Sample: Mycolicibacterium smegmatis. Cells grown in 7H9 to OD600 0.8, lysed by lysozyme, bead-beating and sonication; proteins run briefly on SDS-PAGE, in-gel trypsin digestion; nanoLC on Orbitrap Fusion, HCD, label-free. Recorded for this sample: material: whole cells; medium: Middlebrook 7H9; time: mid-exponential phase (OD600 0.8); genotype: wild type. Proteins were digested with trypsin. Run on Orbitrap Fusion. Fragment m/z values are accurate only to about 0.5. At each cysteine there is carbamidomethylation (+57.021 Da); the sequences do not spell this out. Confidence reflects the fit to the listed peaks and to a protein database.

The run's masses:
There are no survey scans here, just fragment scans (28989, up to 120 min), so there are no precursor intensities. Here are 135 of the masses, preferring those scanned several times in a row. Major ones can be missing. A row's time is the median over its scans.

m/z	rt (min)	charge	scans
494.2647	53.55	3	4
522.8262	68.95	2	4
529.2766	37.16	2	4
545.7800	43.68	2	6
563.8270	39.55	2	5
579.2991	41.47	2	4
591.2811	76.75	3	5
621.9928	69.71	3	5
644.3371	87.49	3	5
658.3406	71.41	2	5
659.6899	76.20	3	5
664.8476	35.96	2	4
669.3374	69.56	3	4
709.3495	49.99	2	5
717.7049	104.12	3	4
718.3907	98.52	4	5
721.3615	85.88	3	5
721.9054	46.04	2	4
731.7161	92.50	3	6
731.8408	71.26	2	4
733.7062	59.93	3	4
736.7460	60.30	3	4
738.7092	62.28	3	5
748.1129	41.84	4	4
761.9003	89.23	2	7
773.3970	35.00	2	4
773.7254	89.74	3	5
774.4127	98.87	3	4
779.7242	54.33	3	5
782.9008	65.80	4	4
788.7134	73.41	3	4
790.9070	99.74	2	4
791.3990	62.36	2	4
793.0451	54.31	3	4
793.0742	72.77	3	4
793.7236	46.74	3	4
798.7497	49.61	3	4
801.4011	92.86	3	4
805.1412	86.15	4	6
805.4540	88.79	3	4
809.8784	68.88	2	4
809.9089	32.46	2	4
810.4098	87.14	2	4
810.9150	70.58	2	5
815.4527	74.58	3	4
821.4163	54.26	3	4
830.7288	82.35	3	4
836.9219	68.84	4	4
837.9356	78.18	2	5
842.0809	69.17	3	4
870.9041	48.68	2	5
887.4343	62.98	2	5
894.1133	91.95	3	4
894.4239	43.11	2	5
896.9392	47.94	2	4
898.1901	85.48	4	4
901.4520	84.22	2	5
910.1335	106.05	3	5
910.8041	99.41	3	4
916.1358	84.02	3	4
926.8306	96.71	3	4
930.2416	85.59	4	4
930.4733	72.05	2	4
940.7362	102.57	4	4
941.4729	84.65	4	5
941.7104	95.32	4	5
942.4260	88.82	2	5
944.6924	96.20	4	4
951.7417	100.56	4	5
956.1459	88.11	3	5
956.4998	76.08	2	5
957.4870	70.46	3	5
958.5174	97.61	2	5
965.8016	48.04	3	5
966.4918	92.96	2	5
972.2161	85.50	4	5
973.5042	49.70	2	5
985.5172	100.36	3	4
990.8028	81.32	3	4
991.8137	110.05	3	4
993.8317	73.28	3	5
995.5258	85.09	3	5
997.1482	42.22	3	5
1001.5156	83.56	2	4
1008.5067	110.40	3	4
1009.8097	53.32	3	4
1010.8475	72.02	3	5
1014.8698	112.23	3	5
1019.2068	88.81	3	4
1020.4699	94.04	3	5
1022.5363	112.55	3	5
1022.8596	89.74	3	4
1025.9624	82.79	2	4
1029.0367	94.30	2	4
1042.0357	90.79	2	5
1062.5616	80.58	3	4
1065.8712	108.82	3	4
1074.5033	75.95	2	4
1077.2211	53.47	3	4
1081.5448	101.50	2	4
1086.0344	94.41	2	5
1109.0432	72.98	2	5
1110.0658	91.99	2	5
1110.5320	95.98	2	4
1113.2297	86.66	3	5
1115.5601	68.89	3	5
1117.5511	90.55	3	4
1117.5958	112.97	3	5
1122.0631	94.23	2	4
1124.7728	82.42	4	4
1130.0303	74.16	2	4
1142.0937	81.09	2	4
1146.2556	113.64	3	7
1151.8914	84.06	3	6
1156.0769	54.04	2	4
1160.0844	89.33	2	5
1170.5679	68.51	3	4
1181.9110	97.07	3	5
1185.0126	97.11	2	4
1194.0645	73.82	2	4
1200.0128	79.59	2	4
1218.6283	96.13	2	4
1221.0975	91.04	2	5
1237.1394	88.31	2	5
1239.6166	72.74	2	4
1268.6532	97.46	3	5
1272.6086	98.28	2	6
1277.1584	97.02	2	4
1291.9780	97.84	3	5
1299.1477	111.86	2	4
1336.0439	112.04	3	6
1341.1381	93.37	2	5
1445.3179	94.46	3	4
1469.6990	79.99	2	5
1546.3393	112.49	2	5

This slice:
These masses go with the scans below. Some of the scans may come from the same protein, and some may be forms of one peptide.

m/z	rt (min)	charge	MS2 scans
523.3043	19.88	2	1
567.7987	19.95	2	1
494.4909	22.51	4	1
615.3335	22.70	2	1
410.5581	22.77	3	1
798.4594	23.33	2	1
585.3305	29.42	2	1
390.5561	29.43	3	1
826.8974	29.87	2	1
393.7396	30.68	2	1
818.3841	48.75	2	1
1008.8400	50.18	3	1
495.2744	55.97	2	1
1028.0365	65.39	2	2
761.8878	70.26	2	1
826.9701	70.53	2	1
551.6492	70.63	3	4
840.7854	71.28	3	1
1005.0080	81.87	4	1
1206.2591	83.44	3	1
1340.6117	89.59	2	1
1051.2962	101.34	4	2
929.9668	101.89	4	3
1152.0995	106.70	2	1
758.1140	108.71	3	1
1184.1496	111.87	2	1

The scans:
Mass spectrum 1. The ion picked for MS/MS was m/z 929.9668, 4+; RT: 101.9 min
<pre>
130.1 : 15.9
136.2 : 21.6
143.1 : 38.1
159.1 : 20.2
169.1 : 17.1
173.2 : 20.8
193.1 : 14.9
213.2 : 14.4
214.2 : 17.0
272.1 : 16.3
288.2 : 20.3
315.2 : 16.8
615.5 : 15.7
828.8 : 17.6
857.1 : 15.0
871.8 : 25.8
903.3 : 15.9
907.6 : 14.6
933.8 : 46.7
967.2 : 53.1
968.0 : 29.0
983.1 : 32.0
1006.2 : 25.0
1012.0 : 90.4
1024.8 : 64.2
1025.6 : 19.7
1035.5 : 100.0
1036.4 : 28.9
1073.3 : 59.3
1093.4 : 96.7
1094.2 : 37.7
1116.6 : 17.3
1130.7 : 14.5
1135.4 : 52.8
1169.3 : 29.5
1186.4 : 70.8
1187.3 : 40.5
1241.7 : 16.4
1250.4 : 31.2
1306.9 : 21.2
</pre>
Best candidate: AAATGELASFGELQWHDGYAVTIVVAAENYPGRPR
Match probability: 0.99
Next best: none in contention
Protein: Phosphoribosylamine--glycine ligase (purD, I7GFT2)
Ions assigned: 272.1 = y2 +PR, 1130.7 = y10, 615.5 = y11++ +V, 857.1 = y16++, 967.2 = y18++ +GY, 1024.8 = y19++ +D, 1093.4 = y20++ +H, 1186.4 = y21++ +W, 1250.4 = y22++ +Q, 1306.9 = y23++ +L, 871.8 = y23+++, 933.8 = y25+++ +GE, 1012.0 = y27+++ +SF, 1035.5 = y28+++ +A, 1073.3 = y29+++ +L, 143.1 = b2 +AA, 214.2 = b3 +A, 315.2 = b4 +T, 136.2 = Imm-Y, 159.1 = Imm-W

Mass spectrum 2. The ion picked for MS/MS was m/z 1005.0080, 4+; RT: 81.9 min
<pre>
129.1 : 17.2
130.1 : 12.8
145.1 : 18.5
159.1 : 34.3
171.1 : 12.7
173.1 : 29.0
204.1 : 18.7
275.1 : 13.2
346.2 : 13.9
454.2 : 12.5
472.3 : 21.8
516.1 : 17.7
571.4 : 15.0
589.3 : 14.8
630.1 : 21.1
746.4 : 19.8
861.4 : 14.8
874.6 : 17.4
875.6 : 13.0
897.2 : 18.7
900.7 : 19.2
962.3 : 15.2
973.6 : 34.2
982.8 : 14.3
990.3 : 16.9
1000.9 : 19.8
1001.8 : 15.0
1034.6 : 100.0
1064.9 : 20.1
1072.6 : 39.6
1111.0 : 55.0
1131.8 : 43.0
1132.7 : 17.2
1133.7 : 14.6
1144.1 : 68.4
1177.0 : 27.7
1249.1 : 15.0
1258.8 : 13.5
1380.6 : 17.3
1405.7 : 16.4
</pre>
Best candidate: TATSEVVDNPGHLDAALDRFGPPAGQAAWVVKDDGLAAGK
Match probability: 0.90
Next best: none in contention
Protein: Phosphoribosylamine--glycine ligase (purD, I7GFT2)
Ions assigned: 204.1 = y2 +GK, 275.1 = y3 +A, 346.2 = y4 +A, 746.4 = y8, 874.6 = y9 +K, 973.6 = y10 +V, 1072.6 = y11 +V, 1258.8 = y12 +W, 630.1 = y12++, 861.4 = y26+++, 1034.6 = y31+++, 1111.0 = y33+++ +DN, 1144.1 = y34+++ +V, 1177.0 = y35+++ +V, 173.1 = b2 +TA, 589.3 = b6, 897.2 = b27+++, 1380.6 = b28++ +A, 129.1 = y1-H2O, 472.3 = b5-H2O, 571.4 = b6-H2O, 145.1 = a2, 982.8 = b29+++ or y29+++, 1000.9 = precursor-H2O++++, 159.1 = Imm-W

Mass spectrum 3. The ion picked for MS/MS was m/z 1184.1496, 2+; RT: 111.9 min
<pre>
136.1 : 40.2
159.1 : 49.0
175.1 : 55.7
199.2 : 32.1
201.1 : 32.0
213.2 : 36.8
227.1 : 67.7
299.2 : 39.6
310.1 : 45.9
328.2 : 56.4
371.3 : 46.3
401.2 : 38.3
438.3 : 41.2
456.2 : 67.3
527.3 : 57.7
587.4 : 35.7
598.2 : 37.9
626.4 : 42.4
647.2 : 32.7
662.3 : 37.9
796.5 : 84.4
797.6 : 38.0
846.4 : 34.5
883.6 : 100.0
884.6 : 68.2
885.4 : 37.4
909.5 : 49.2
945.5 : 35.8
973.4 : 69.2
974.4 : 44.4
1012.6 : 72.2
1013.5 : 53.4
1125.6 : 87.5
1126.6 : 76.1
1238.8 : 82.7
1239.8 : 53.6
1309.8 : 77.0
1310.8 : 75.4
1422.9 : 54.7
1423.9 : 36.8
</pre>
Best candidate: FGDPETQAVLALLESPLGQLLR
Match probability: 0.99
Next best: none in contention
Protein: Phosphoribosylamine--glycine ligase (purD, I7GFT2)
Ions assigned: 175.1 = y1 +R, 401.2 = y3 +LL, 796.5 = y7, 883.6 = y8 +S, 1012.6 = y9 +E, 1125.6 = y10 +L, 1238.8 = y11 +L, 1309.8 = y12 +A, 1422.9 = y13 +L, 647.2 = b6, 846.4 = b8 +QA, 945.5 = b9 +V, 797.6 = y7 isotope, 884.6 = y8 isotope, 1013.5 = y9 isotope, 1126.6 = y10 isotope, 1239.8 = y11 isotope, 1310.8 = y12 isotope, 1423.9 = y13 isotope

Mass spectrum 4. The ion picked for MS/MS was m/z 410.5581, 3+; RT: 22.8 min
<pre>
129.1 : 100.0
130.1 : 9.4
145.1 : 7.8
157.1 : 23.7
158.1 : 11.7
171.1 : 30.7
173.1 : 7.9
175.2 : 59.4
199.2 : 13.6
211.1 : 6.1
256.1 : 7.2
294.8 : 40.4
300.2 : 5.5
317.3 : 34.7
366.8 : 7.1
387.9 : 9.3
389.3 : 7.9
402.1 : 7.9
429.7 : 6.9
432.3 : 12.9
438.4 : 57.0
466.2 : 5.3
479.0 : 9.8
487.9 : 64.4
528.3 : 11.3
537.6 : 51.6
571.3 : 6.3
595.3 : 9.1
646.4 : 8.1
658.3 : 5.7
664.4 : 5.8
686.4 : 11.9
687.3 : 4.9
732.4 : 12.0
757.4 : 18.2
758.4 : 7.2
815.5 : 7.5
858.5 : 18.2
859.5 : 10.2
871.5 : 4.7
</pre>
Best candidate: GVVVTADRDAAR
Match probability: 0.99
Next best: none in contention
Protein: Phosphoribosylamine--glycine ligase (purD, I7GFT2)
Ions assigned: 175.2 = y1 +R, 317.3 = y3 +AA, 432.3 = y4 +D, 294.8 = y5++ +R, 387.9 = y7++ +AD, 438.4 = y8++ +T, 487.9 = y9++ +V, 537.6 = y10++ +V, 157.1 = b2 +GV, 256.1 = b3 +V, 300.2 = y3-NH3, 571.3 = y5-NH3, 686.4 = y6-NH3, 757.4 = y7-NH3, 858.5 = y8-NH3, 479.0 = y9-H2O++, 129.1 = a2, 528.3 = b11++ or y10-H2O++, 687.3 = y6-NH3 isotope, 758.4 = y7-NH3 isotope, 859.5 = y8-NH3 isotope

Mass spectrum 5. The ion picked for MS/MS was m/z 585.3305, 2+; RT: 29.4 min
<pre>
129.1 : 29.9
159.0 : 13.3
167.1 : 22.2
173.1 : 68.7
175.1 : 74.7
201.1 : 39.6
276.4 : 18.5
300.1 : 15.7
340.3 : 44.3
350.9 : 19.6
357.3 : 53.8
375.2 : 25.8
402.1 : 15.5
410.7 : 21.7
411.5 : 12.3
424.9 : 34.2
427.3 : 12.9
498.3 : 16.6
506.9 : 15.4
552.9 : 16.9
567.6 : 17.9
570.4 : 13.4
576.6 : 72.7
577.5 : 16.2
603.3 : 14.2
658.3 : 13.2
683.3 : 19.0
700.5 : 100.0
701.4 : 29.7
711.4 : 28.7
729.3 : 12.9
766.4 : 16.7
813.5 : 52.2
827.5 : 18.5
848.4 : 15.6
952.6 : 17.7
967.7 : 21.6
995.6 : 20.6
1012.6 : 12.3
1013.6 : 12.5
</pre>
Best candidate: SIRLPGSHFR
Match probability: 0.99
Next best: none in contention
Protein: Phosphoribosylamine--glycine ligase (purD, I7GFT2)
Ions assigned: 175.1 = y1 +R, 603.3 = y5, 700.5 = y6 +P, 350.9 = y6++, 813.5 = y7 +L, 201.1 = b2 +SI, 357.3 = b3 +R, 711.4 = b7, 848.4 = b8 +H, 424.9 = b8++, 995.6 = b9 +F, 683.3 = y6-NH3, 340.3 = b3-NH3, 173.1 = a2, 576.6 = precursor-H2O++, 701.4 = y6 isotope

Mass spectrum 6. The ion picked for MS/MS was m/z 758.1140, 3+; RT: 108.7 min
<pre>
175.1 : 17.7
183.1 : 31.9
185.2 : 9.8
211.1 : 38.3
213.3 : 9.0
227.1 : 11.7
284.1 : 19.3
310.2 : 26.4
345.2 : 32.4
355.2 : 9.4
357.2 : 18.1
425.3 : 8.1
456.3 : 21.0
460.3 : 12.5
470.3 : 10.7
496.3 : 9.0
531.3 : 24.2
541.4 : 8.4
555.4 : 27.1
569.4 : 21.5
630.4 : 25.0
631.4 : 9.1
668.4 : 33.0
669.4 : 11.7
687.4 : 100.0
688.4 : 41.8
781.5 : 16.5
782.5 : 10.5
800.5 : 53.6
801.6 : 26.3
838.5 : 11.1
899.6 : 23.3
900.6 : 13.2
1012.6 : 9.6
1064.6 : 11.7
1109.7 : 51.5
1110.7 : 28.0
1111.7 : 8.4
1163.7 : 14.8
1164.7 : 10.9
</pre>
Best candidate: IGADLVVIGPEVPLVLGVADAVR
Match probability: 0.99
Next best: none in contention
Protein: Phosphoribosylamine--glycine ligase (purD, I7GFT2)
Ions assigned: 175.1 = y1 +R, 345.2 = y3 +AV, 460.3 = y4 +D, 531.3 = y5 +A, 630.4 = y6 +V, 687.4 = y7 +G, 800.5 = y8 +L, 899.6 = y9 +V, 1012.6 = y10 +L, 1109.7 = y11 +P, 555.4 = y11++, 357.2 = b4, 470.3 = b5 +L, 569.4 = b6 +V, 668.4 = b7 +V, 781.5 = b8 +I, 838.5 = b9 +G, 1064.6 = b11 +PE, 1163.7 = b12 +V, 541.4 = a6, 631.4 = y6 isotope, 688.4 = y7 isotope, 782.5 = b8 isotope, 801.6 = y8 isotope, 900.6 = y9 isotope, 1110.7 = y11 isotope, 1164.7 = b12 isotope

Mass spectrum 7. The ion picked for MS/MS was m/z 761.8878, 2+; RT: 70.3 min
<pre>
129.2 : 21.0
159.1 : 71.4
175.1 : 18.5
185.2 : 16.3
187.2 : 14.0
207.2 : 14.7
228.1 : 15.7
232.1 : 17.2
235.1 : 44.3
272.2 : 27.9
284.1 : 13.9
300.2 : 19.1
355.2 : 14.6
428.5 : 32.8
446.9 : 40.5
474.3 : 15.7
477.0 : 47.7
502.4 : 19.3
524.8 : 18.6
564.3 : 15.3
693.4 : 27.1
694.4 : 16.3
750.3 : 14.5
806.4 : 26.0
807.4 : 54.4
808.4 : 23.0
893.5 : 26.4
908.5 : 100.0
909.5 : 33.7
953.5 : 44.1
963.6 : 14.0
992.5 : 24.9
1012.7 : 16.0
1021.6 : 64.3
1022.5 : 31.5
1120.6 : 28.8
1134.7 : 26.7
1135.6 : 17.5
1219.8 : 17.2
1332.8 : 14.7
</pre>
Best candidate: TTWLITGCSTGIGR
Match probability: 0.99
Next best: none in contention
Protein: Short chain dehydrogenase (MSMEG_2026, A0QU00)
Ions assigned: 232.1 = y2 +GR, 750.3 = y7, 807.4 = y8 +G, 908.5 = y9 +T, 1021.6 = y10 +I, 1134.7 = y11 +L, 502.4 = b4, 185.2 = b2-H2O, 474.3 = a4, 992.5 = a9, 175.1 = y1 or a2, 159.1 = Imm-W, 808.4 = y8 isotope, 909.5 = y9 isotope, 1022.5 = y10 isotope, 1135.6 = y11 isotope

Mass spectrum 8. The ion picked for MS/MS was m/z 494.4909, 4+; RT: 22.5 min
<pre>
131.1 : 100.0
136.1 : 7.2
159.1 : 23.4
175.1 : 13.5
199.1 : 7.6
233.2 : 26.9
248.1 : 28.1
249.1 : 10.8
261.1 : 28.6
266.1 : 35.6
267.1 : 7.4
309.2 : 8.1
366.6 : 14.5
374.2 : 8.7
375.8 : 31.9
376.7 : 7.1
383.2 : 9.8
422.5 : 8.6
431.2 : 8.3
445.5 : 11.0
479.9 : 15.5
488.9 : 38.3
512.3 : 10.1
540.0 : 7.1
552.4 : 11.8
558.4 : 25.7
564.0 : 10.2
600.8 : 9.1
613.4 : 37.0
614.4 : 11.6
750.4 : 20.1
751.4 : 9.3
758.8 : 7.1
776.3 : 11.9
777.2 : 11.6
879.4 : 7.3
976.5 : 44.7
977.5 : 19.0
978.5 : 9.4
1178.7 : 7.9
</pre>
Best candidate: SAGAHPYLTTPEHTEHAR
Match probability: 0.99
Next best: none in contention
Protein: Luciferase-like domain-containing protein (MSMEG_1513, A0QSK7)
Ions assigned: 175.1 = y1 +R, 383.2 = y3 +HA, 512.3 = y4 +E, 613.4 = y5 +T, 750.4 = y6 +H, 375.8 = y6++, 879.4 = y7 +E, 976.5 = y8 +P, 1178.7 = y10 +TT, 776.3 = y13++ +PYL, 564.0 = y14+++ +H, 159.1 = b2 +SA, 261.1 = b6++, 199.1 = b3-NH3, 131.1 = a2, 488.9 = b14+++ or y8++, 136.1 = Imm-Y, 614.4 = y5 isotope, 751.4 = y6 isotope, 977.5 = y8 isotope

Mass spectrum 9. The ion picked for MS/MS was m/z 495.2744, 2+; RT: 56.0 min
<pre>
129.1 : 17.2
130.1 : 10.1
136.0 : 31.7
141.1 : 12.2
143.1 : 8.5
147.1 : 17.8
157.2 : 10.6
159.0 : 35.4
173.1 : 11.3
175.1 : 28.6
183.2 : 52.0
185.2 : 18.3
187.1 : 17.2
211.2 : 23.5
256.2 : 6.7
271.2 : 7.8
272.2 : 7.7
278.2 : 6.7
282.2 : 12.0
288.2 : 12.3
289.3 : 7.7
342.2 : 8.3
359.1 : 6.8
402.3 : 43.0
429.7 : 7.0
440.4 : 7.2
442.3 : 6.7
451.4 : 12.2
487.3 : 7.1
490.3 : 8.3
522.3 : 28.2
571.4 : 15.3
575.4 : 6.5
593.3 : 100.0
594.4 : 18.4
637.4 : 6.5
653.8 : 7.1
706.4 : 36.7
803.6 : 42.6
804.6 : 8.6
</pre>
Best candidate: GEPLAAYLR
Match probability: 0.99
Next best: none in contention
Protein: Glycine cleavage T protein (Aminomethyl transferase) (MSMEI_5642, I7G8V2)
Ions assigned: 175.1 = y1 +R, 288.2 = y2 +L, 451.4 = y3 +Y, 522.3 = y4 +A, 593.3 = y5 +A, 706.4 = y6 +L, 803.6 = y7 +P, 402.3 = y7++, 187.1 = b2 +GE, 157.2 = y1-H2O, 271.2 = y2-NH3, 575.4 = y5-H2O, 159.0 = a2, 256.2 = a3, 136.0 = Imm-Y, 594.4 = y5 isotope, 804.6 = y7 isotope

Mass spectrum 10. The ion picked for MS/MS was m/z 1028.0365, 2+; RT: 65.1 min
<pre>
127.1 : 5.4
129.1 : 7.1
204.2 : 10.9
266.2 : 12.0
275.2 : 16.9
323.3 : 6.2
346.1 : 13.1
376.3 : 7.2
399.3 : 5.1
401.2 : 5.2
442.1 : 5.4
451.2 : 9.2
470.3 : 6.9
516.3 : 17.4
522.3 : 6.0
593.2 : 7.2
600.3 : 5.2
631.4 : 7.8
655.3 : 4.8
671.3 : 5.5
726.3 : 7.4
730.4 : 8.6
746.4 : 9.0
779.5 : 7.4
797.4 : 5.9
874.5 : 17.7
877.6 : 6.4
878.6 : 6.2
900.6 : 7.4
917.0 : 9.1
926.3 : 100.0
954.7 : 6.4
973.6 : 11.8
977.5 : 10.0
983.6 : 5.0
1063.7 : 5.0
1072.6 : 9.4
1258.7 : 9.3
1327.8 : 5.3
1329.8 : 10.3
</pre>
Against scan 2, the neutral mass is about 1961.94 Da lighter. The peaks in common include scan 2's y2, y3, y4, y8, y9, y10, y11 and y12.
Best candidate: FGPPAGQAAWVVKDDGLAAGK
Match probability: 0.99
Next best: none in contention
Protein: Phosphoribosylamine--glycine ligase (purD, I7GFT2)
Ions assigned: 204.2 = y2 +GK, 275.2 = y3 +A, 346.1 = y4 +A, 516.3 = y6 +GL, 631.4 = y7 +D, 746.4 = y8 +D, 874.5 = y9 +K, 973.6 = y10 +V, 1072.6 = y11 +V, 1258.7 = y12 +W, 1329.8 = y13 +A, 877.6 = y18++, 926.3 = y19++ +P, 954.7 = y20++ +G, 399.3 = b4, 470.3 = b5 +A, 655.3 = b7 +GQ, 726.3 = b8 +A, 797.4 = b9 +A, 983.6 = b10 +W, 129.1 = y1-H2O, 917.0 = y19-H2O++, 779.5 = b9-H2O

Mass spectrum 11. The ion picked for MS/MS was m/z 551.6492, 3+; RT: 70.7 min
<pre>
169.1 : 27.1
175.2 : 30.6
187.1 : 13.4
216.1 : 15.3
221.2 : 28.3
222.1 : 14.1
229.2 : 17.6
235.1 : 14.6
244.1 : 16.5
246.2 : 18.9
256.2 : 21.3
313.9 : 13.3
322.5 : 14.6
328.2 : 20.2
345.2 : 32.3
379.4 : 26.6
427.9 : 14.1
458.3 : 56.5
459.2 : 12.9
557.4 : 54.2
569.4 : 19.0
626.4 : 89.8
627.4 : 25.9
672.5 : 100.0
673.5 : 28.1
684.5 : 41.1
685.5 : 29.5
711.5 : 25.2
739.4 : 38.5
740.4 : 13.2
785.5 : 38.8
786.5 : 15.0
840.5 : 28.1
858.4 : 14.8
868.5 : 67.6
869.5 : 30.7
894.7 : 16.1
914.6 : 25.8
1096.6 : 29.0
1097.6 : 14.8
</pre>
Best candidate: RVPSEGLELDVLVAR
Match probability: 0.99
Next best: none in contention
Protein: Glycine cleavage T protein (Aminomethyl transferase) (MSMEI_5642, I7G8V2)
Ions assigned: 175.2 = y1 +R, 246.2 = y2 +A, 345.2 = y3 +V, 458.3 = y4 +L, 557.4 = y5 +V, 672.5 = y6 +D, 785.5 = y7 +L, 914.6 = y8 +E, 256.2 = b2 +RV, 569.4 = b5 +PSE, 626.4 = b6 +G, 313.9 = b6++, 739.4 = b7 +L, 868.5 = b8 +E, 1096.6 = b10 +LD, 229.2 = y2-NH3, 459.2 = y4 isotope, 627.4 = b6 isotope, 673.5 = y6 isotope, 740.4 = b7 isotope, 786.5 = y7 isotope, 869.5 = b8 isotope, 1097.6 = b10 isotope

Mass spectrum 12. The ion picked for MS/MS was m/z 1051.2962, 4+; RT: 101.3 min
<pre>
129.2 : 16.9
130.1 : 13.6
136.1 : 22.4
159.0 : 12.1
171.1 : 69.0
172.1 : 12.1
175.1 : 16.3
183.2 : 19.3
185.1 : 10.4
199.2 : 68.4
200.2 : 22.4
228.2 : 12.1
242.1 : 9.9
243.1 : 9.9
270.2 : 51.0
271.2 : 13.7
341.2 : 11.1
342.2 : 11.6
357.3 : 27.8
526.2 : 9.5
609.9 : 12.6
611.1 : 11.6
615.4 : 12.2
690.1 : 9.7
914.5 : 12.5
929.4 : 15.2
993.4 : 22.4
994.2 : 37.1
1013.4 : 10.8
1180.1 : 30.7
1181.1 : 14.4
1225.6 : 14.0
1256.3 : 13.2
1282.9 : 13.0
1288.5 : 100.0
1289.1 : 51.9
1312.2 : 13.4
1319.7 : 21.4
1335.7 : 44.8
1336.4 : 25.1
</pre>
Best candidate: VVAAPLDVTRPEQVTAAAQLADERFGGVDVLVNNAGYGYR
Match probability: 0.90
Next best: none in contention
Protein: Short chain dehydrogenase (MSMEG_2026, A0QU00)
Ions assigned: 175.1 = y1 +R, 615.4 = y5, 914.5 = y8 +NNA, 1013.4 = y9 +V, 1225.6 = y11 +VL, 1288.5 = y36+++, 1335.7 = y38+++ +AA, 199.2 = b2 +VV, 270.2 = b3 +A, 341.2 = b4 +A, 1289.1 = b38+++, 171.1 = a2, 242.1 = a3, 993.4 = b29+++ or y18++, 136.1 = Imm-Y

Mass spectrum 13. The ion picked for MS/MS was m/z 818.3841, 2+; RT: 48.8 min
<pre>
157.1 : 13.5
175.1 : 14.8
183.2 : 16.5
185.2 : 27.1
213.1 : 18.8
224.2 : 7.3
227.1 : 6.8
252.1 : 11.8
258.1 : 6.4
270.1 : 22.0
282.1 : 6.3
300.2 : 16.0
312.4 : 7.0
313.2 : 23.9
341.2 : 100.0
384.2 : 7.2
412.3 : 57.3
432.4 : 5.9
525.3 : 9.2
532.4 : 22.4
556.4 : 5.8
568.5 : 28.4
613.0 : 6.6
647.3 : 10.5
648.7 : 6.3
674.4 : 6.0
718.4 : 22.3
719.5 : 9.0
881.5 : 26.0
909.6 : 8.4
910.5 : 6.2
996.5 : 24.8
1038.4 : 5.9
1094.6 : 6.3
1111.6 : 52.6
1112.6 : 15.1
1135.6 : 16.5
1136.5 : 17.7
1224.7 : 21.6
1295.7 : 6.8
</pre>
Best candidate: (-17.03)-QSAAAIDDYADTAGKR
Match probability: 0.99
Next best: none in contention
Protein: Short chain dehydrogenase (MSMEG_2026, A0QU00)
Ions assigned: 175.1 = y1 +R, 532.4 = y5, 647.3 = y6 +D, 718.4 = y7 +A, 881.5 = y8 +Y, 996.5 = y9 +D, 1111.6 = y10 +D, 556.4 = y10++, 1224.7 = y11 +I, 613.0 = y11++, 1295.7 = y12 +A, 648.7 = y12++, 270.1 = b3 +(-17.03)-QSA, 341.2 = b4 +A, 412.3 = b5 +A, 525.3 = b6 +I, 157.1 = y1-H2O, 432.4 = y8-H2O++, 1094.6 = y10-NH3, 252.1 = b3-H2O, 313.2 = a4, 384.2 = a5, 719.5 = y7 isotope, 1112.6 = y10 isotope

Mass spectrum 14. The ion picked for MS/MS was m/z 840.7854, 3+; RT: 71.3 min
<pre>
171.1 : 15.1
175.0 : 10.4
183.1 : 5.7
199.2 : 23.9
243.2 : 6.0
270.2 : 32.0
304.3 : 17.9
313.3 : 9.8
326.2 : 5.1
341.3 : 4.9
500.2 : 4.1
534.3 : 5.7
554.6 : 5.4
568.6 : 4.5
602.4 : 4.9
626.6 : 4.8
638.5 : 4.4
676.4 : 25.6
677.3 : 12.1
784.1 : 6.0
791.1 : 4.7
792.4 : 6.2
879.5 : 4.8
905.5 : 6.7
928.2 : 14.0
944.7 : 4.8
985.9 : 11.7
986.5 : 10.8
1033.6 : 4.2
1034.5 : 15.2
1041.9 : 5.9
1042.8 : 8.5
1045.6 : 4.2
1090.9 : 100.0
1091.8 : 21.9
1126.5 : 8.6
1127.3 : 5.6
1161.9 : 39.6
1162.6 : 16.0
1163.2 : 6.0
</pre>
Relative to scan 12, this peptide measures about 1681.82 Da lighter. The peaks in common include scan 12's b2, b3, b4 and y1.
Best candidate: VVAAPLDVTRPEQVTAAAQLADER
Match probability: 0.90
Next best: none in contention
Protein: Short chain dehydrogenase (MSMEG_2026, A0QU00)
Ions assigned: 175.0 = y1 +R, 304.3 = y2 +E, 944.7 = y9, 1045.6 = y10 +T, 928.2 = y17++, 985.9 = y18++ +D, 1041.9 = y19++ +L, 1090.9 = y20++ +P, 1161.9 = y22++ +AA, 199.2 = b2 +VV, 270.2 = b3 +A, 341.3 = b4 +A, 313.3 = a4, 638.5 = a7, 171.1 = a2 or b4++, 1126.5 = y21++ or y11-H2O

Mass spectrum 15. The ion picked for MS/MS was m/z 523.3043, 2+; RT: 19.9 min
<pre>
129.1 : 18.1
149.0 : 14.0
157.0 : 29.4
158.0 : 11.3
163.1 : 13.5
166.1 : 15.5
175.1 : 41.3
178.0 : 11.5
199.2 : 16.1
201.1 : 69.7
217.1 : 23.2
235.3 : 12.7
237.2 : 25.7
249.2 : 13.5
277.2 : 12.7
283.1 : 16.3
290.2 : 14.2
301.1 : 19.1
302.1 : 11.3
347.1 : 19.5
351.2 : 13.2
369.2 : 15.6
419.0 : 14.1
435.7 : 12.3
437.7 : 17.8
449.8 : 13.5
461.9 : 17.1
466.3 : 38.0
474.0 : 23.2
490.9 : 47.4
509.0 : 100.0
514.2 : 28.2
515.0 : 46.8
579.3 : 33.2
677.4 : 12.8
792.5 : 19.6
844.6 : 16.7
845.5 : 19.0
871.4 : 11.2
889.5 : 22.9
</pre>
Best candidate: VHNLGRPPR
Match probability: 0.99
Next best: none in contention
Protein: Glycine cleavage T protein (Aminomethyl transferase) (MSMEI_5642, I7G8V2)
Ions assigned: 175.1 = y1 +R, 369.2 = y3 +PP, 474.0 = y8++, 237.2 = b2 +VH, 351.2 = b3 +N, 677.4 = b6 +LGR, 871.4 = b8 +PP, 157.0 = y1-H2O, 792.5 = y7-NH3, 514.2 = precursor-H2O++

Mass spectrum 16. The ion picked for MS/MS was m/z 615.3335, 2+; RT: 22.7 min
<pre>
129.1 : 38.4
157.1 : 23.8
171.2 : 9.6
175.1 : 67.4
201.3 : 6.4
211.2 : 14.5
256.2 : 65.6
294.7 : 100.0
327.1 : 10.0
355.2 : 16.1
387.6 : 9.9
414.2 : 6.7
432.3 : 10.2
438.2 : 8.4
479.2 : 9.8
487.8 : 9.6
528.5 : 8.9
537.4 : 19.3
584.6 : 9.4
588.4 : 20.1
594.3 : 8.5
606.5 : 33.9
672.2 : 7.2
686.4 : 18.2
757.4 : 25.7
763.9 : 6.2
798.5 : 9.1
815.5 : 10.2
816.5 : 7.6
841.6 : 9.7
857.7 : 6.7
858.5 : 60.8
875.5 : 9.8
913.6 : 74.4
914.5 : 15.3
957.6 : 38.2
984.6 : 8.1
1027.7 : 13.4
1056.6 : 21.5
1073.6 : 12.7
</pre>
Same neutral mass as scan 4, in a different charge state and at about the same time. Shared peaks include that scan's b2, b3, y1, y4, y9++ and y10++.
Best candidate: GVVVTADRDAAR
Match probability: 0.99
Next best: none in contention
Protein: Phosphoribosylamine--glycine ligase (purD, I7GFT2)
Ions assigned: 175.1 = y1 +R, 432.3 = y4 +DAA, 588.4 = y5 +R, 875.5 = y8 +TAD, 487.8 = y9++ +V, 1073.6 = y10 +V, 537.4 = y10++, 157.1 = b2 +GV, 256.2 = b3 +V, 355.2 = b4 +V, 798.5 = b8, 913.6 = b9 +D, 984.6 = b10 +A, 414.2 = y4-H2O, 686.4 = y6-NH3, 757.4 = y7-NH3, 858.5 = y8-NH3, 957.6 = y9-NH3, 1056.6 = y10-NH3, 129.1 = a2, 438.2 = b5-H2O or y8++, 528.5 = b11++ or y10-H2O++, 606.5 = precursor-H2O++, 914.5 = b9 isotope

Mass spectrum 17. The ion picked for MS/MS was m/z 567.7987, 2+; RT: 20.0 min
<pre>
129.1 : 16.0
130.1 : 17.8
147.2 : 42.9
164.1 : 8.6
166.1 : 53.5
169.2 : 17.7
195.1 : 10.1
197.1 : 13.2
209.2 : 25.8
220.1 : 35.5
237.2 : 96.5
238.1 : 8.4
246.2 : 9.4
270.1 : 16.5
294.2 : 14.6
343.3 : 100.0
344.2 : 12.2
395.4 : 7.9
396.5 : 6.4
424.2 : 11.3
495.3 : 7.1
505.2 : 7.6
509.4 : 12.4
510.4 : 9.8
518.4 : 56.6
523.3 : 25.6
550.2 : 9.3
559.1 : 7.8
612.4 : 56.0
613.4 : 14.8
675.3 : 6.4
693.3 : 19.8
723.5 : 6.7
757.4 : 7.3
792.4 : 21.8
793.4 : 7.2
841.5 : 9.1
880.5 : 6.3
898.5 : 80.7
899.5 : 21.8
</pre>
Best candidate: VHGTQPGDPVK
Match probability: 0.99
Next best: none in contention
Protein: Short chain dehydrogenase (MSMEG_2026, A0QU00)
Ions assigned: 147.2 = y1 +K, 246.2 = y2 +V, 343.3 = y3 +P, 612.4 = y6 +PGD, 841.5 = y8 +TQ, 898.5 = y9 +G, 518.4 = y10++ +H, 237.2 = b2 +VH, 294.2 = b3 +G, 395.4 = b4 +T, 523.3 = b5 +Q, 792.4 = b8 +PGD, 129.1 = y1-H2O, 130.1 = y1-NH3, 723.5 = y7-NH3, 880.5 = y9-H2O, 509.4 = y10-H2O++, 505.2 = b5-H2O, 209.2 = a2, 495.3 = a5, 613.4 = y6 isotope, 793.4 = b8 isotope, 899.5 = y9 isotope

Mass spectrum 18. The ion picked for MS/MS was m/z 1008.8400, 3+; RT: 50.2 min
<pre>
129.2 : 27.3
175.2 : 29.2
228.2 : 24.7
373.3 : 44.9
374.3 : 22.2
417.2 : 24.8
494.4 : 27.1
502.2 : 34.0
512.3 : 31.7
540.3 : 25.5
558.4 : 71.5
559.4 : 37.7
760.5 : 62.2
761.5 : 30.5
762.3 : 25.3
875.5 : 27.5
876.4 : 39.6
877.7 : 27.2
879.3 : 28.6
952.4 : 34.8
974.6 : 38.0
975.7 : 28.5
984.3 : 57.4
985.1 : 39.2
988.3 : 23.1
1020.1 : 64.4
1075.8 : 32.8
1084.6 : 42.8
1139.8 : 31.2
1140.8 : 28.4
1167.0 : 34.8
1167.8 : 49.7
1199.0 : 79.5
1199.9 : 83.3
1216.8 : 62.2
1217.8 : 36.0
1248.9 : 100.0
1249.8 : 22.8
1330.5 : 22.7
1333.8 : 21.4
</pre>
Best candidate: GASSGGIVTQEAPIHVSNVM(+15.99)VVDSDGKPTR
Match probability: 0.90
Next best: none in contention
Protein: Large ribosomal subunit protein uL24 (rplX, A0QSG0)
Ions assigned: 175.2 = y1 +R, 373.3 = y3 +PT, 558.4 = y5 +GK, 760.5 = y7 +SD, 875.5 = y8 +D, 974.6 = y9 +V, 879.3 = y16++, 984.3 = y18++ +PI, 1199.0 = y22++, 129.2 = b2 +GA, 417.2 = b6, 494.4 = b11++, 1075.8 = b22++, 540.3 = y5-H2O, 512.3 = b7-H2O, 1167.8 = b24-H2O++, 761.5 = y7 isotope, 975.7 = y9 isotope

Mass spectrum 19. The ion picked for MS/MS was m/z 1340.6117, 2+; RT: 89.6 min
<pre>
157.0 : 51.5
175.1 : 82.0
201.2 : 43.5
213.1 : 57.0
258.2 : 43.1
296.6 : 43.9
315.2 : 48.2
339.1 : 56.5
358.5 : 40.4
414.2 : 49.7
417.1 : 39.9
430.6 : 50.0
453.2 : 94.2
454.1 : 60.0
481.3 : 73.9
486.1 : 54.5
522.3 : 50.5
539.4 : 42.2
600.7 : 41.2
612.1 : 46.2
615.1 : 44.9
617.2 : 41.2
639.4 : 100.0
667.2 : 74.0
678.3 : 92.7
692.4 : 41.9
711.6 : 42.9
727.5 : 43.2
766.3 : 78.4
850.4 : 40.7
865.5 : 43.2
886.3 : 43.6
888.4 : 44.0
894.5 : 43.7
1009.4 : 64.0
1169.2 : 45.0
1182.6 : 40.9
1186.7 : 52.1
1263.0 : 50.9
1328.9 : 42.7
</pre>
Best candidate: VEDHWVQTELDGTTYLDTESWR
Match probability: 0.90
Next best: none in contention
Protein: Glycine cleavage T protein (Aminomethyl transferase) (MSMEI_5642, I7G8V2)
Ions assigned: 175.1 = y1 +R, 678.3 = y5, 1169.2 = y19++, 481.3 = b4, 667.2 = b5 +W, 766.3 = b6 +V, 894.5 = b7 +Q, 157.0 = y1-H2O, 201.2 = a2

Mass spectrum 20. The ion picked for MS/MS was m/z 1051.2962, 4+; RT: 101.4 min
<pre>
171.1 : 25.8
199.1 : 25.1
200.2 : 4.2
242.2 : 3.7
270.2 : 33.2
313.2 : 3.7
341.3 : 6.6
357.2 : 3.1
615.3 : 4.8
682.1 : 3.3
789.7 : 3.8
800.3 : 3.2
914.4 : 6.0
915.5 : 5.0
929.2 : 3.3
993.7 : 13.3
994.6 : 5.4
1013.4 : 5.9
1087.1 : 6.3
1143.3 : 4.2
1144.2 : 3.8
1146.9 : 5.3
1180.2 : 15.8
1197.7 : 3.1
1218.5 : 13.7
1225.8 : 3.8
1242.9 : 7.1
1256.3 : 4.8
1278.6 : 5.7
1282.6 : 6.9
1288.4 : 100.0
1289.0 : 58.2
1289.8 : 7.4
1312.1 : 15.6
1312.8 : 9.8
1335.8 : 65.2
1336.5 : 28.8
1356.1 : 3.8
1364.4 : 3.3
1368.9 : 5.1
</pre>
Same precursor as scan 12 and at about the same time. The peaks in common include scan 12's b4, b38+++, y5, y8, y9, y11, y36+++ and y38+++.
Best candidate: VVAAPLDVTRPEQVTAAAQLADERFGGVDVLVNNAGYGYR
Match probability: 0.90
Next best: none in contention
Protein: Short chain dehydrogenase (MSMEG_2026, A0QU00)
Ions assigned: 615.3 = y5, 800.3 = y7 +NA, 914.4 = y8 +N, 1013.4 = y9 +V, 1225.8 = y11 +VL, 929.2 = y17++, 993.7 = y18++ +E, 1143.3 = y21++ +LAD, 1364.4 = y26++, 1288.4 = y36+++, 1312.1 = y37+++ +A, 1335.8 = y38+++ +A, 199.1 = b2 +VV, 270.2 = b3 +A, 341.3 = b4 +A, 1289.0 = b38+++, 242.2 = a3, 313.2 = a4, 171.1 = a2 or b4++

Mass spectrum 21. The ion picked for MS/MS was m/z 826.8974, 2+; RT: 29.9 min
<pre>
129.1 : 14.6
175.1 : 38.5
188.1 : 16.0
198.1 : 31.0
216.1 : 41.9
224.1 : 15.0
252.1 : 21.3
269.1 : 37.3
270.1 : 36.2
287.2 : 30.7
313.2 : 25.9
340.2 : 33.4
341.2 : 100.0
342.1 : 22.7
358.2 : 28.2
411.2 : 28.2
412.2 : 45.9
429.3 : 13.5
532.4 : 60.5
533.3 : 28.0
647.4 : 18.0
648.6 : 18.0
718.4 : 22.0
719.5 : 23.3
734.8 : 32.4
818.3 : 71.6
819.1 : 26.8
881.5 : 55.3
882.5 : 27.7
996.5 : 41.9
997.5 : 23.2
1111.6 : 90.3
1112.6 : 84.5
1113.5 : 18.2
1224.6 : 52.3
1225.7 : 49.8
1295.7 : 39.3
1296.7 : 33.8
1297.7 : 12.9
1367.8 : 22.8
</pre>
Relative to scan 13, this peptide measures about 17.03 Da heavier. Recurring here: scan 13's y5, y6, y7, y8, y9, y10, y11 and y12. Moved by the same mass: that scan's b3 to 287.2, b4 to 358.2, b5 to 429.3.
Best candidate: QSAAAIDDYADTAGKR
Match probability: 0.99
Next best: none in contention
Protein: Short chain dehydrogenase (MSMEG_2026, A0QU00)
Ions assigned: 175.1 = y1 +R, 532.4 = y5, 647.4 = y6 +D, 718.4 = y7 +A, 881.5 = y8 +Y, 996.5 = y9 +D, 1111.6 = y10 +D, 1224.6 = y11 +I, 1295.7 = y12 +A, 719.5 = y14++ +AA, 216.1 = b2 +QS, 287.2 = b3 +A, 358.2 = b4 +A, 429.3 = b5 +A, 198.1 = b2-H2O, 269.1 = b3-H2O, 340.2 = b4-H2O, 341.2 = b4-NH3, 411.2 = b5-H2O, 412.2 = b5-NH3, 188.1 = a2, 818.3 = precursor-H2O++, 533.3 = y5 isotope, 882.5 = y8 isotope, 997.5 = y9 isotope, 1225.7 = y11 isotope, 1296.7 = y12 isotope

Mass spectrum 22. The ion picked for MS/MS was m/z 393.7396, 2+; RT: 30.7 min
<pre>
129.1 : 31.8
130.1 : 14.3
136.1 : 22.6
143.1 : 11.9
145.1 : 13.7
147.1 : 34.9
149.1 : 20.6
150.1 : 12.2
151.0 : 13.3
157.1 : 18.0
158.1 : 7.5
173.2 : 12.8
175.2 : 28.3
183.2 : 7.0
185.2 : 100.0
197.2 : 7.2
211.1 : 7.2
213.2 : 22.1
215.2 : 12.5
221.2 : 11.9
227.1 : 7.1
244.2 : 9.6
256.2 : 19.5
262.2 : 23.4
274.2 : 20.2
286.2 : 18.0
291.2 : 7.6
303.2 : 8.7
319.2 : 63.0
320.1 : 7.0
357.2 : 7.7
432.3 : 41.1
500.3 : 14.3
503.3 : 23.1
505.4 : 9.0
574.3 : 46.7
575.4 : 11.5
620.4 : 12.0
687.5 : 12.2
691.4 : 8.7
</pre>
Best candidate: VLAALGDK
Match probability: 0.99
Next best: none in contention
Protein: Luciferase-like domain-containing protein (MSMEG_1513, A0QSK7)
Ions assigned: 147.1 = y1 +K, 262.2 = y2 +D, 319.2 = y3 +G, 432.3 = y4 +L, 503.3 = y5 +A, 574.3 = y6 +A, 687.5 = y7 +L, 213.2 = b2 +VL, 129.1 = y1-H2O, 244.2 = y2-H2O, 185.2 = a2, 256.2 = a3, 575.4 = y6 isotope

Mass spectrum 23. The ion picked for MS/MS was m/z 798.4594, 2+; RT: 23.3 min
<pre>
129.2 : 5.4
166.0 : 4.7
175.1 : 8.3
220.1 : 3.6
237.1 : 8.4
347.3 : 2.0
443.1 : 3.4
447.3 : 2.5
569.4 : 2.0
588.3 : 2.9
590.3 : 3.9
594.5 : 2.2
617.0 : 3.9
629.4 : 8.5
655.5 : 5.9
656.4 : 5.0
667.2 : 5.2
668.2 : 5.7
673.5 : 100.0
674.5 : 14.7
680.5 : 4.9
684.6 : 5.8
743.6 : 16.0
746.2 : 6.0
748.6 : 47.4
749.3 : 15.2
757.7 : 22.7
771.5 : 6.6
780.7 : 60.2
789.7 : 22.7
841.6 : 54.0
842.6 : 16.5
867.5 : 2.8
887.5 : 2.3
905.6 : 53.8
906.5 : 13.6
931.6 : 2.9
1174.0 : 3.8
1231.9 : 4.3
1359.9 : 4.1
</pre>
Best candidate: VHKGDTVLVISGKDK
Match probability: 0.99
Next best: none in contention
Protein: Large ribosomal subunit protein uL24 (rplX, A0QSG0)
Ions assigned: 447.3 = y4, 1231.9 = y12, 1359.9 = y13 +K, 680.5 = y13++, 749.3 = y14++ +H, 237.1 = b2 +VH, 129.2 = y1-H2O, 629.4 = y6-H2O, 220.1 = b2-NH3, 347.3 = b3-H2O, 931.6 = b9-H2O, 789.7 = precursor-H2O++

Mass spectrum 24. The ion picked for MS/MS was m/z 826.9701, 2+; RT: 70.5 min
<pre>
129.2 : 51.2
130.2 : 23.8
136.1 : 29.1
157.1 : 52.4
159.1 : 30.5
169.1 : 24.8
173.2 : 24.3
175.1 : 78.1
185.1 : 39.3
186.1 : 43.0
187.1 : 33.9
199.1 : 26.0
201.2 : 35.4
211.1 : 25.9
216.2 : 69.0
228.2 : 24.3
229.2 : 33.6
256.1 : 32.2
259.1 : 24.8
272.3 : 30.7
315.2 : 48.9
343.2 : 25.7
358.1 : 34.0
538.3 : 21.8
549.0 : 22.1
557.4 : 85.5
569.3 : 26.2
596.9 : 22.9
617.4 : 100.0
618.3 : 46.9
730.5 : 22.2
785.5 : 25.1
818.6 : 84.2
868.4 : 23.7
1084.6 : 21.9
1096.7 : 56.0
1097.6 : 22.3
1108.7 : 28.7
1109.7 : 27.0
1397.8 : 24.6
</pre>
The same neutral mass as scan 11, in a different charge state and at about the same time. Shared peaks include scan 11's b2, b5, b8, b10, y1, y5 and y7.
Best candidate: RVPSEGLELDVLVAR
Match probability: 0.90
Next best: none in contention
Protein: Glycine cleavage T protein (Aminomethyl transferase) (MSMEI_5642, I7G8V2)
Ions assigned: 175.1 = y1 +R, 557.4 = y5, 785.5 = y7 +LD, 1084.6 = y10 +GLE, 1397.8 = y13 +PSE, 256.1 = b2 +RV, 569.3 = b5 +PSE, 868.4 = b8 +GLE, 1096.7 = b10 +LD, 549.0 = b10++, 157.1 = y1-H2O, 229.2 = y2-NH3, 129.2 = a1, 228.2 = a2 or y2-H2O, 1097.6 = b10 isotope

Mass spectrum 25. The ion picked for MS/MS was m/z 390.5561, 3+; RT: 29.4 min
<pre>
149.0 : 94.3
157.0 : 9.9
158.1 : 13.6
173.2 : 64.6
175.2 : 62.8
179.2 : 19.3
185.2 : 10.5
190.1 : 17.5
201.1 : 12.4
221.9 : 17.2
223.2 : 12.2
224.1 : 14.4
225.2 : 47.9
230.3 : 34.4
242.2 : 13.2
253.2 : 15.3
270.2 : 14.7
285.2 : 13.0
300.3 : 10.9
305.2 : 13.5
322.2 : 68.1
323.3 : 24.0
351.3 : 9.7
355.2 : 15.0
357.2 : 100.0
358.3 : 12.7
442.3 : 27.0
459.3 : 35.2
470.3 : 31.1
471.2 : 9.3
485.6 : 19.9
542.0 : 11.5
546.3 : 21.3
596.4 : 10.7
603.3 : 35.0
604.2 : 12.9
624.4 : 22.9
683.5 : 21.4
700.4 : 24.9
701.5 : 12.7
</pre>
Same neutral mass as scan 5, at another charge and at about the same time. Shared peaks include scan 5's b2, b3, y1, y5 and y6.
Best candidate: SIRLPGSHFR
Match probability: 0.99
Next best: none in contention
Protein: Phosphoribosylamine--glycine ligase (purD, I7GFT2)
Ions assigned: 175.2 = y1 +R, 322.2 = y2 +F, 459.3 = y3 +H, 230.3 = y3++, 546.3 = y4 +S, 603.3 = y5 +G, 700.4 = y6 +P, 485.6 = y8++ +RL, 542.0 = y9++ +I, 201.1 = b2 +SI, 357.2 = b3 +R, 179.2 = b3++, 470.3 = b4 +L, 624.4 = b6 +PG, 158.1 = y1-NH3, 305.2 = y2-NH3, 173.2 = a2, 442.3 = a4 or y3-NH3, 358.3 = b3 isotope, 471.2 = b4 isotope, 604.2 = y5 isotope, 701.5 = y6 isotope

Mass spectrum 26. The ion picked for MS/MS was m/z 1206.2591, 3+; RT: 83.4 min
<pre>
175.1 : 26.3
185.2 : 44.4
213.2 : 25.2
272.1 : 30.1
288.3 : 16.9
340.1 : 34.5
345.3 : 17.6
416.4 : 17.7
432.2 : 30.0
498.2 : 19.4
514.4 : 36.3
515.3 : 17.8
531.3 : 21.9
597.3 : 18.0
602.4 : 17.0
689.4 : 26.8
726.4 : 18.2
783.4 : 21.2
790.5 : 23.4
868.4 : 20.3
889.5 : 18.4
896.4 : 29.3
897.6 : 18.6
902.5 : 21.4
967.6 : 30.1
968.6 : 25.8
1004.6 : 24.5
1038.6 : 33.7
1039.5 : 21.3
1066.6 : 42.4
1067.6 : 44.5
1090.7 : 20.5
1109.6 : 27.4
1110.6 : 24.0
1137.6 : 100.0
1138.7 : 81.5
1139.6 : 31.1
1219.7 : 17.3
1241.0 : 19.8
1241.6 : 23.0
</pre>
Best candidate: RDPEVEGLAVAPGNAGTSSIADQYDVDVTSGEAVVK
Match probability: 0.90
Next best: none in contention
Protein: Phosphoribosylamine--glycine ligase (purD, I7GFT2)
Ions assigned: 345.3 = y3 +VVK, 416.4 = y4 +A, 602.4 = y6 +GE, 689.4 = y7 +S, 790.5 = y8 +T, 889.5 = y9 +V, 1004.6 = y10 +D, 1241.0 = y25++, 272.1 = b2 +RD, 185.2 = b3++ +P, 498.2 = b4 +E, 597.3 = b5 +V, 726.4 = b6 +E, 783.4 = b7 +G, 896.4 = b8 +L, 967.6 = b9 +A, 1066.6 = b10 +V, 1137.6 = b11 +A, 1038.6 = a10, 1109.6 = a11 or b23-H2O++, 897.6 = b8 isotope, 1138.7 = b11 isotope

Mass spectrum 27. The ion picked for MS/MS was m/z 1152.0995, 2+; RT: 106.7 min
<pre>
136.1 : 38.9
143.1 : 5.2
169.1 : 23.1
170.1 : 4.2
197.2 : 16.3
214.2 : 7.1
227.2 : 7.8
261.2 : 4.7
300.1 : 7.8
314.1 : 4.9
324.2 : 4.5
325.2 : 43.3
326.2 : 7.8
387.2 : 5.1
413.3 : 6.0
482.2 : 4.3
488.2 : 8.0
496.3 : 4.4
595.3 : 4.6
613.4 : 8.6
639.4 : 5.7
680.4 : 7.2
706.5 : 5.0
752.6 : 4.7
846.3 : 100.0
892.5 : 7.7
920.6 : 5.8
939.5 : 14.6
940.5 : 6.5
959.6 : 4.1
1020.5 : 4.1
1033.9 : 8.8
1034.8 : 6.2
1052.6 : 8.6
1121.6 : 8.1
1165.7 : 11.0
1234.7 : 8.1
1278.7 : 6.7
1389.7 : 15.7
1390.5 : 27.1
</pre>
Best candidate: AVESPEPPAFLLLGSDALSAYR
Match probability: 0.90
Next best: none in contention
Protein: Short chain dehydrogenase (MSMEG_2026, A0QU00)
Ions assigned: 496.3 = y4, 680.4 = y6 +AL, 939.5 = y9 +GSD, 1052.6 = y10 +L, 1165.7 = y11 +L, 1278.7 = y12 +L, 846.3 = y16++, 300.1 = b3 +AVE, 387.2 = b4 +S, 613.4 = b6 +PE, 595.3 = b6-H2O, 1121.6 = b11-NH3, 1234.7 = b12-NH3, 143.1 = a2, 136.1 = Imm-Y, 940.5 = y9 isotope

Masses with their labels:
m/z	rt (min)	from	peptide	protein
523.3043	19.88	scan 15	VHNLGRPPR	Glycine cleavage T protein (Aminomethyl transferase) (I7G8V2)
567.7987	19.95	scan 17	VHGTQPGDPVK	Short chain dehydrogenase (A0QU00)
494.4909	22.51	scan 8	SAGAHPYLTTPEHTEHAR	Luciferase-like domain-containing protein (A0QSK7)
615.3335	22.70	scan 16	GVVVTADRDAAR	purD
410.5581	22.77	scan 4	GVVVTADRDAAR	purD
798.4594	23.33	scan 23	VHKGDTVLVISGKDK	rplX
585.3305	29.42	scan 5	SIRLPGSHFR	purD
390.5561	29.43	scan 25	SIRLPGSHFR	purD
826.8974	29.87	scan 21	QSAAAIDDYADTAGKR	Short chain dehydrogenase (A0QU00)
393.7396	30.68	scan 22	VLAALGDK	Luciferase-like domain-containing protein (A0QSK7)
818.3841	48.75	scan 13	(-17.03)-QSAAAIDDYADTAGKR	Short chain dehydrogenase (A0QU00)
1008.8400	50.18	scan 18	GASSGGIVTQEAPIHVSNVM(+15.99)VVDSDGKPTR	rplX
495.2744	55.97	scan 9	GEPLAAYLR	Glycine cleavage T protein (Aminomethyl transferase) (I7G8V2)
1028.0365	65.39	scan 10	FGPPAGQAAWVVKDDGLAAGK	purD
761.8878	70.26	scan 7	TTWLITGCSTGIGR	Short chain dehydrogenase (A0QU00)
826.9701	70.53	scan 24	RVPSEGLELDVLVAR	Glycine cleavage T protein (Aminomethyl transferase) (I7G8V2)
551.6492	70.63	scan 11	RVPSEGLELDVLVAR	Glycine cleavage T protein (Aminomethyl transferase) (I7G8V2)
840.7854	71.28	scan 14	VVAAPLDVTRPEQVTAAAQLADER	Short chain dehydrogenase (A0QU00)
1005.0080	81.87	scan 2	TATSEVVDNPGHLDAALDRFGPPAGQAAWVVKDDGLAAGK	purD
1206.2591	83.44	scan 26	RDPEVEGLAVAPGNAGTSSIADQYDVDVTSGEAVVK	purD
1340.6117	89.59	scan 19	VEDHWVQTELDGTTYLDTESWR	Glycine cleavage T protein (Aminomethyl transferase) (I7G8V2)
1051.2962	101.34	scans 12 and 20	VVAAPLDVTRPEQVTAAAQLADERFGGVDVLVNNAGYGYR	Short chain dehydrogenase (A0QU00)
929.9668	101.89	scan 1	AAATGELASFGELQWHDGYAVTIVVAAENYPGRPR	purD
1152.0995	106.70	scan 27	AVESPEPPAFLLLGSDALSAYR	Short chain dehydrogenase (A0QU00)
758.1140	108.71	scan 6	IGADLVVIGPEVPLVLGVADAVR	purD
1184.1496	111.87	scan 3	FGDPETQAVLALLESPLGQLLR	purD

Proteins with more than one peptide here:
- Scans 1, 2, 3, 4, 5, 6, 10, 16, 25 and 26: 8 peptides of Phosphoribosylamine--glycine ligase (purD, I7GFT2). These scans cover residues 21-56, 61-83, 117-168, 287-343 and 399-408 of its 422 residues.
- Scans 7, 12, 13, 14, 17, 20, 21 and 27: 6 peptides of Short chain dehydrogenase (MSMEG_2026, A0QU00). These scans cover residues 2-15, 49-88, 191-206, 213-223 and 231-252 of its 276 residues.
- Scans 8 and 22: 2 peptides of Luciferase-like domain-containing protein (MSMEG_1513, A0QSK7). These scans cover residues 133-140 and 149-166 of its 283 residues.
- Scans 9, 11, 15, 19 and 24: 4 peptides of Glycine cleavage T protein (Aminomethyl transferase) (MSMEI_5642, I7G8V2). These scans cover residues 83-113, 169-183 and 258-266 of its 359 residues.
- Scans 18 and 23: 2 peptides of Large ribosomal subunit protein uL24 (rplX, A0QSG0). These scans cover residues 3-17 and 53-82 of its 105 residues.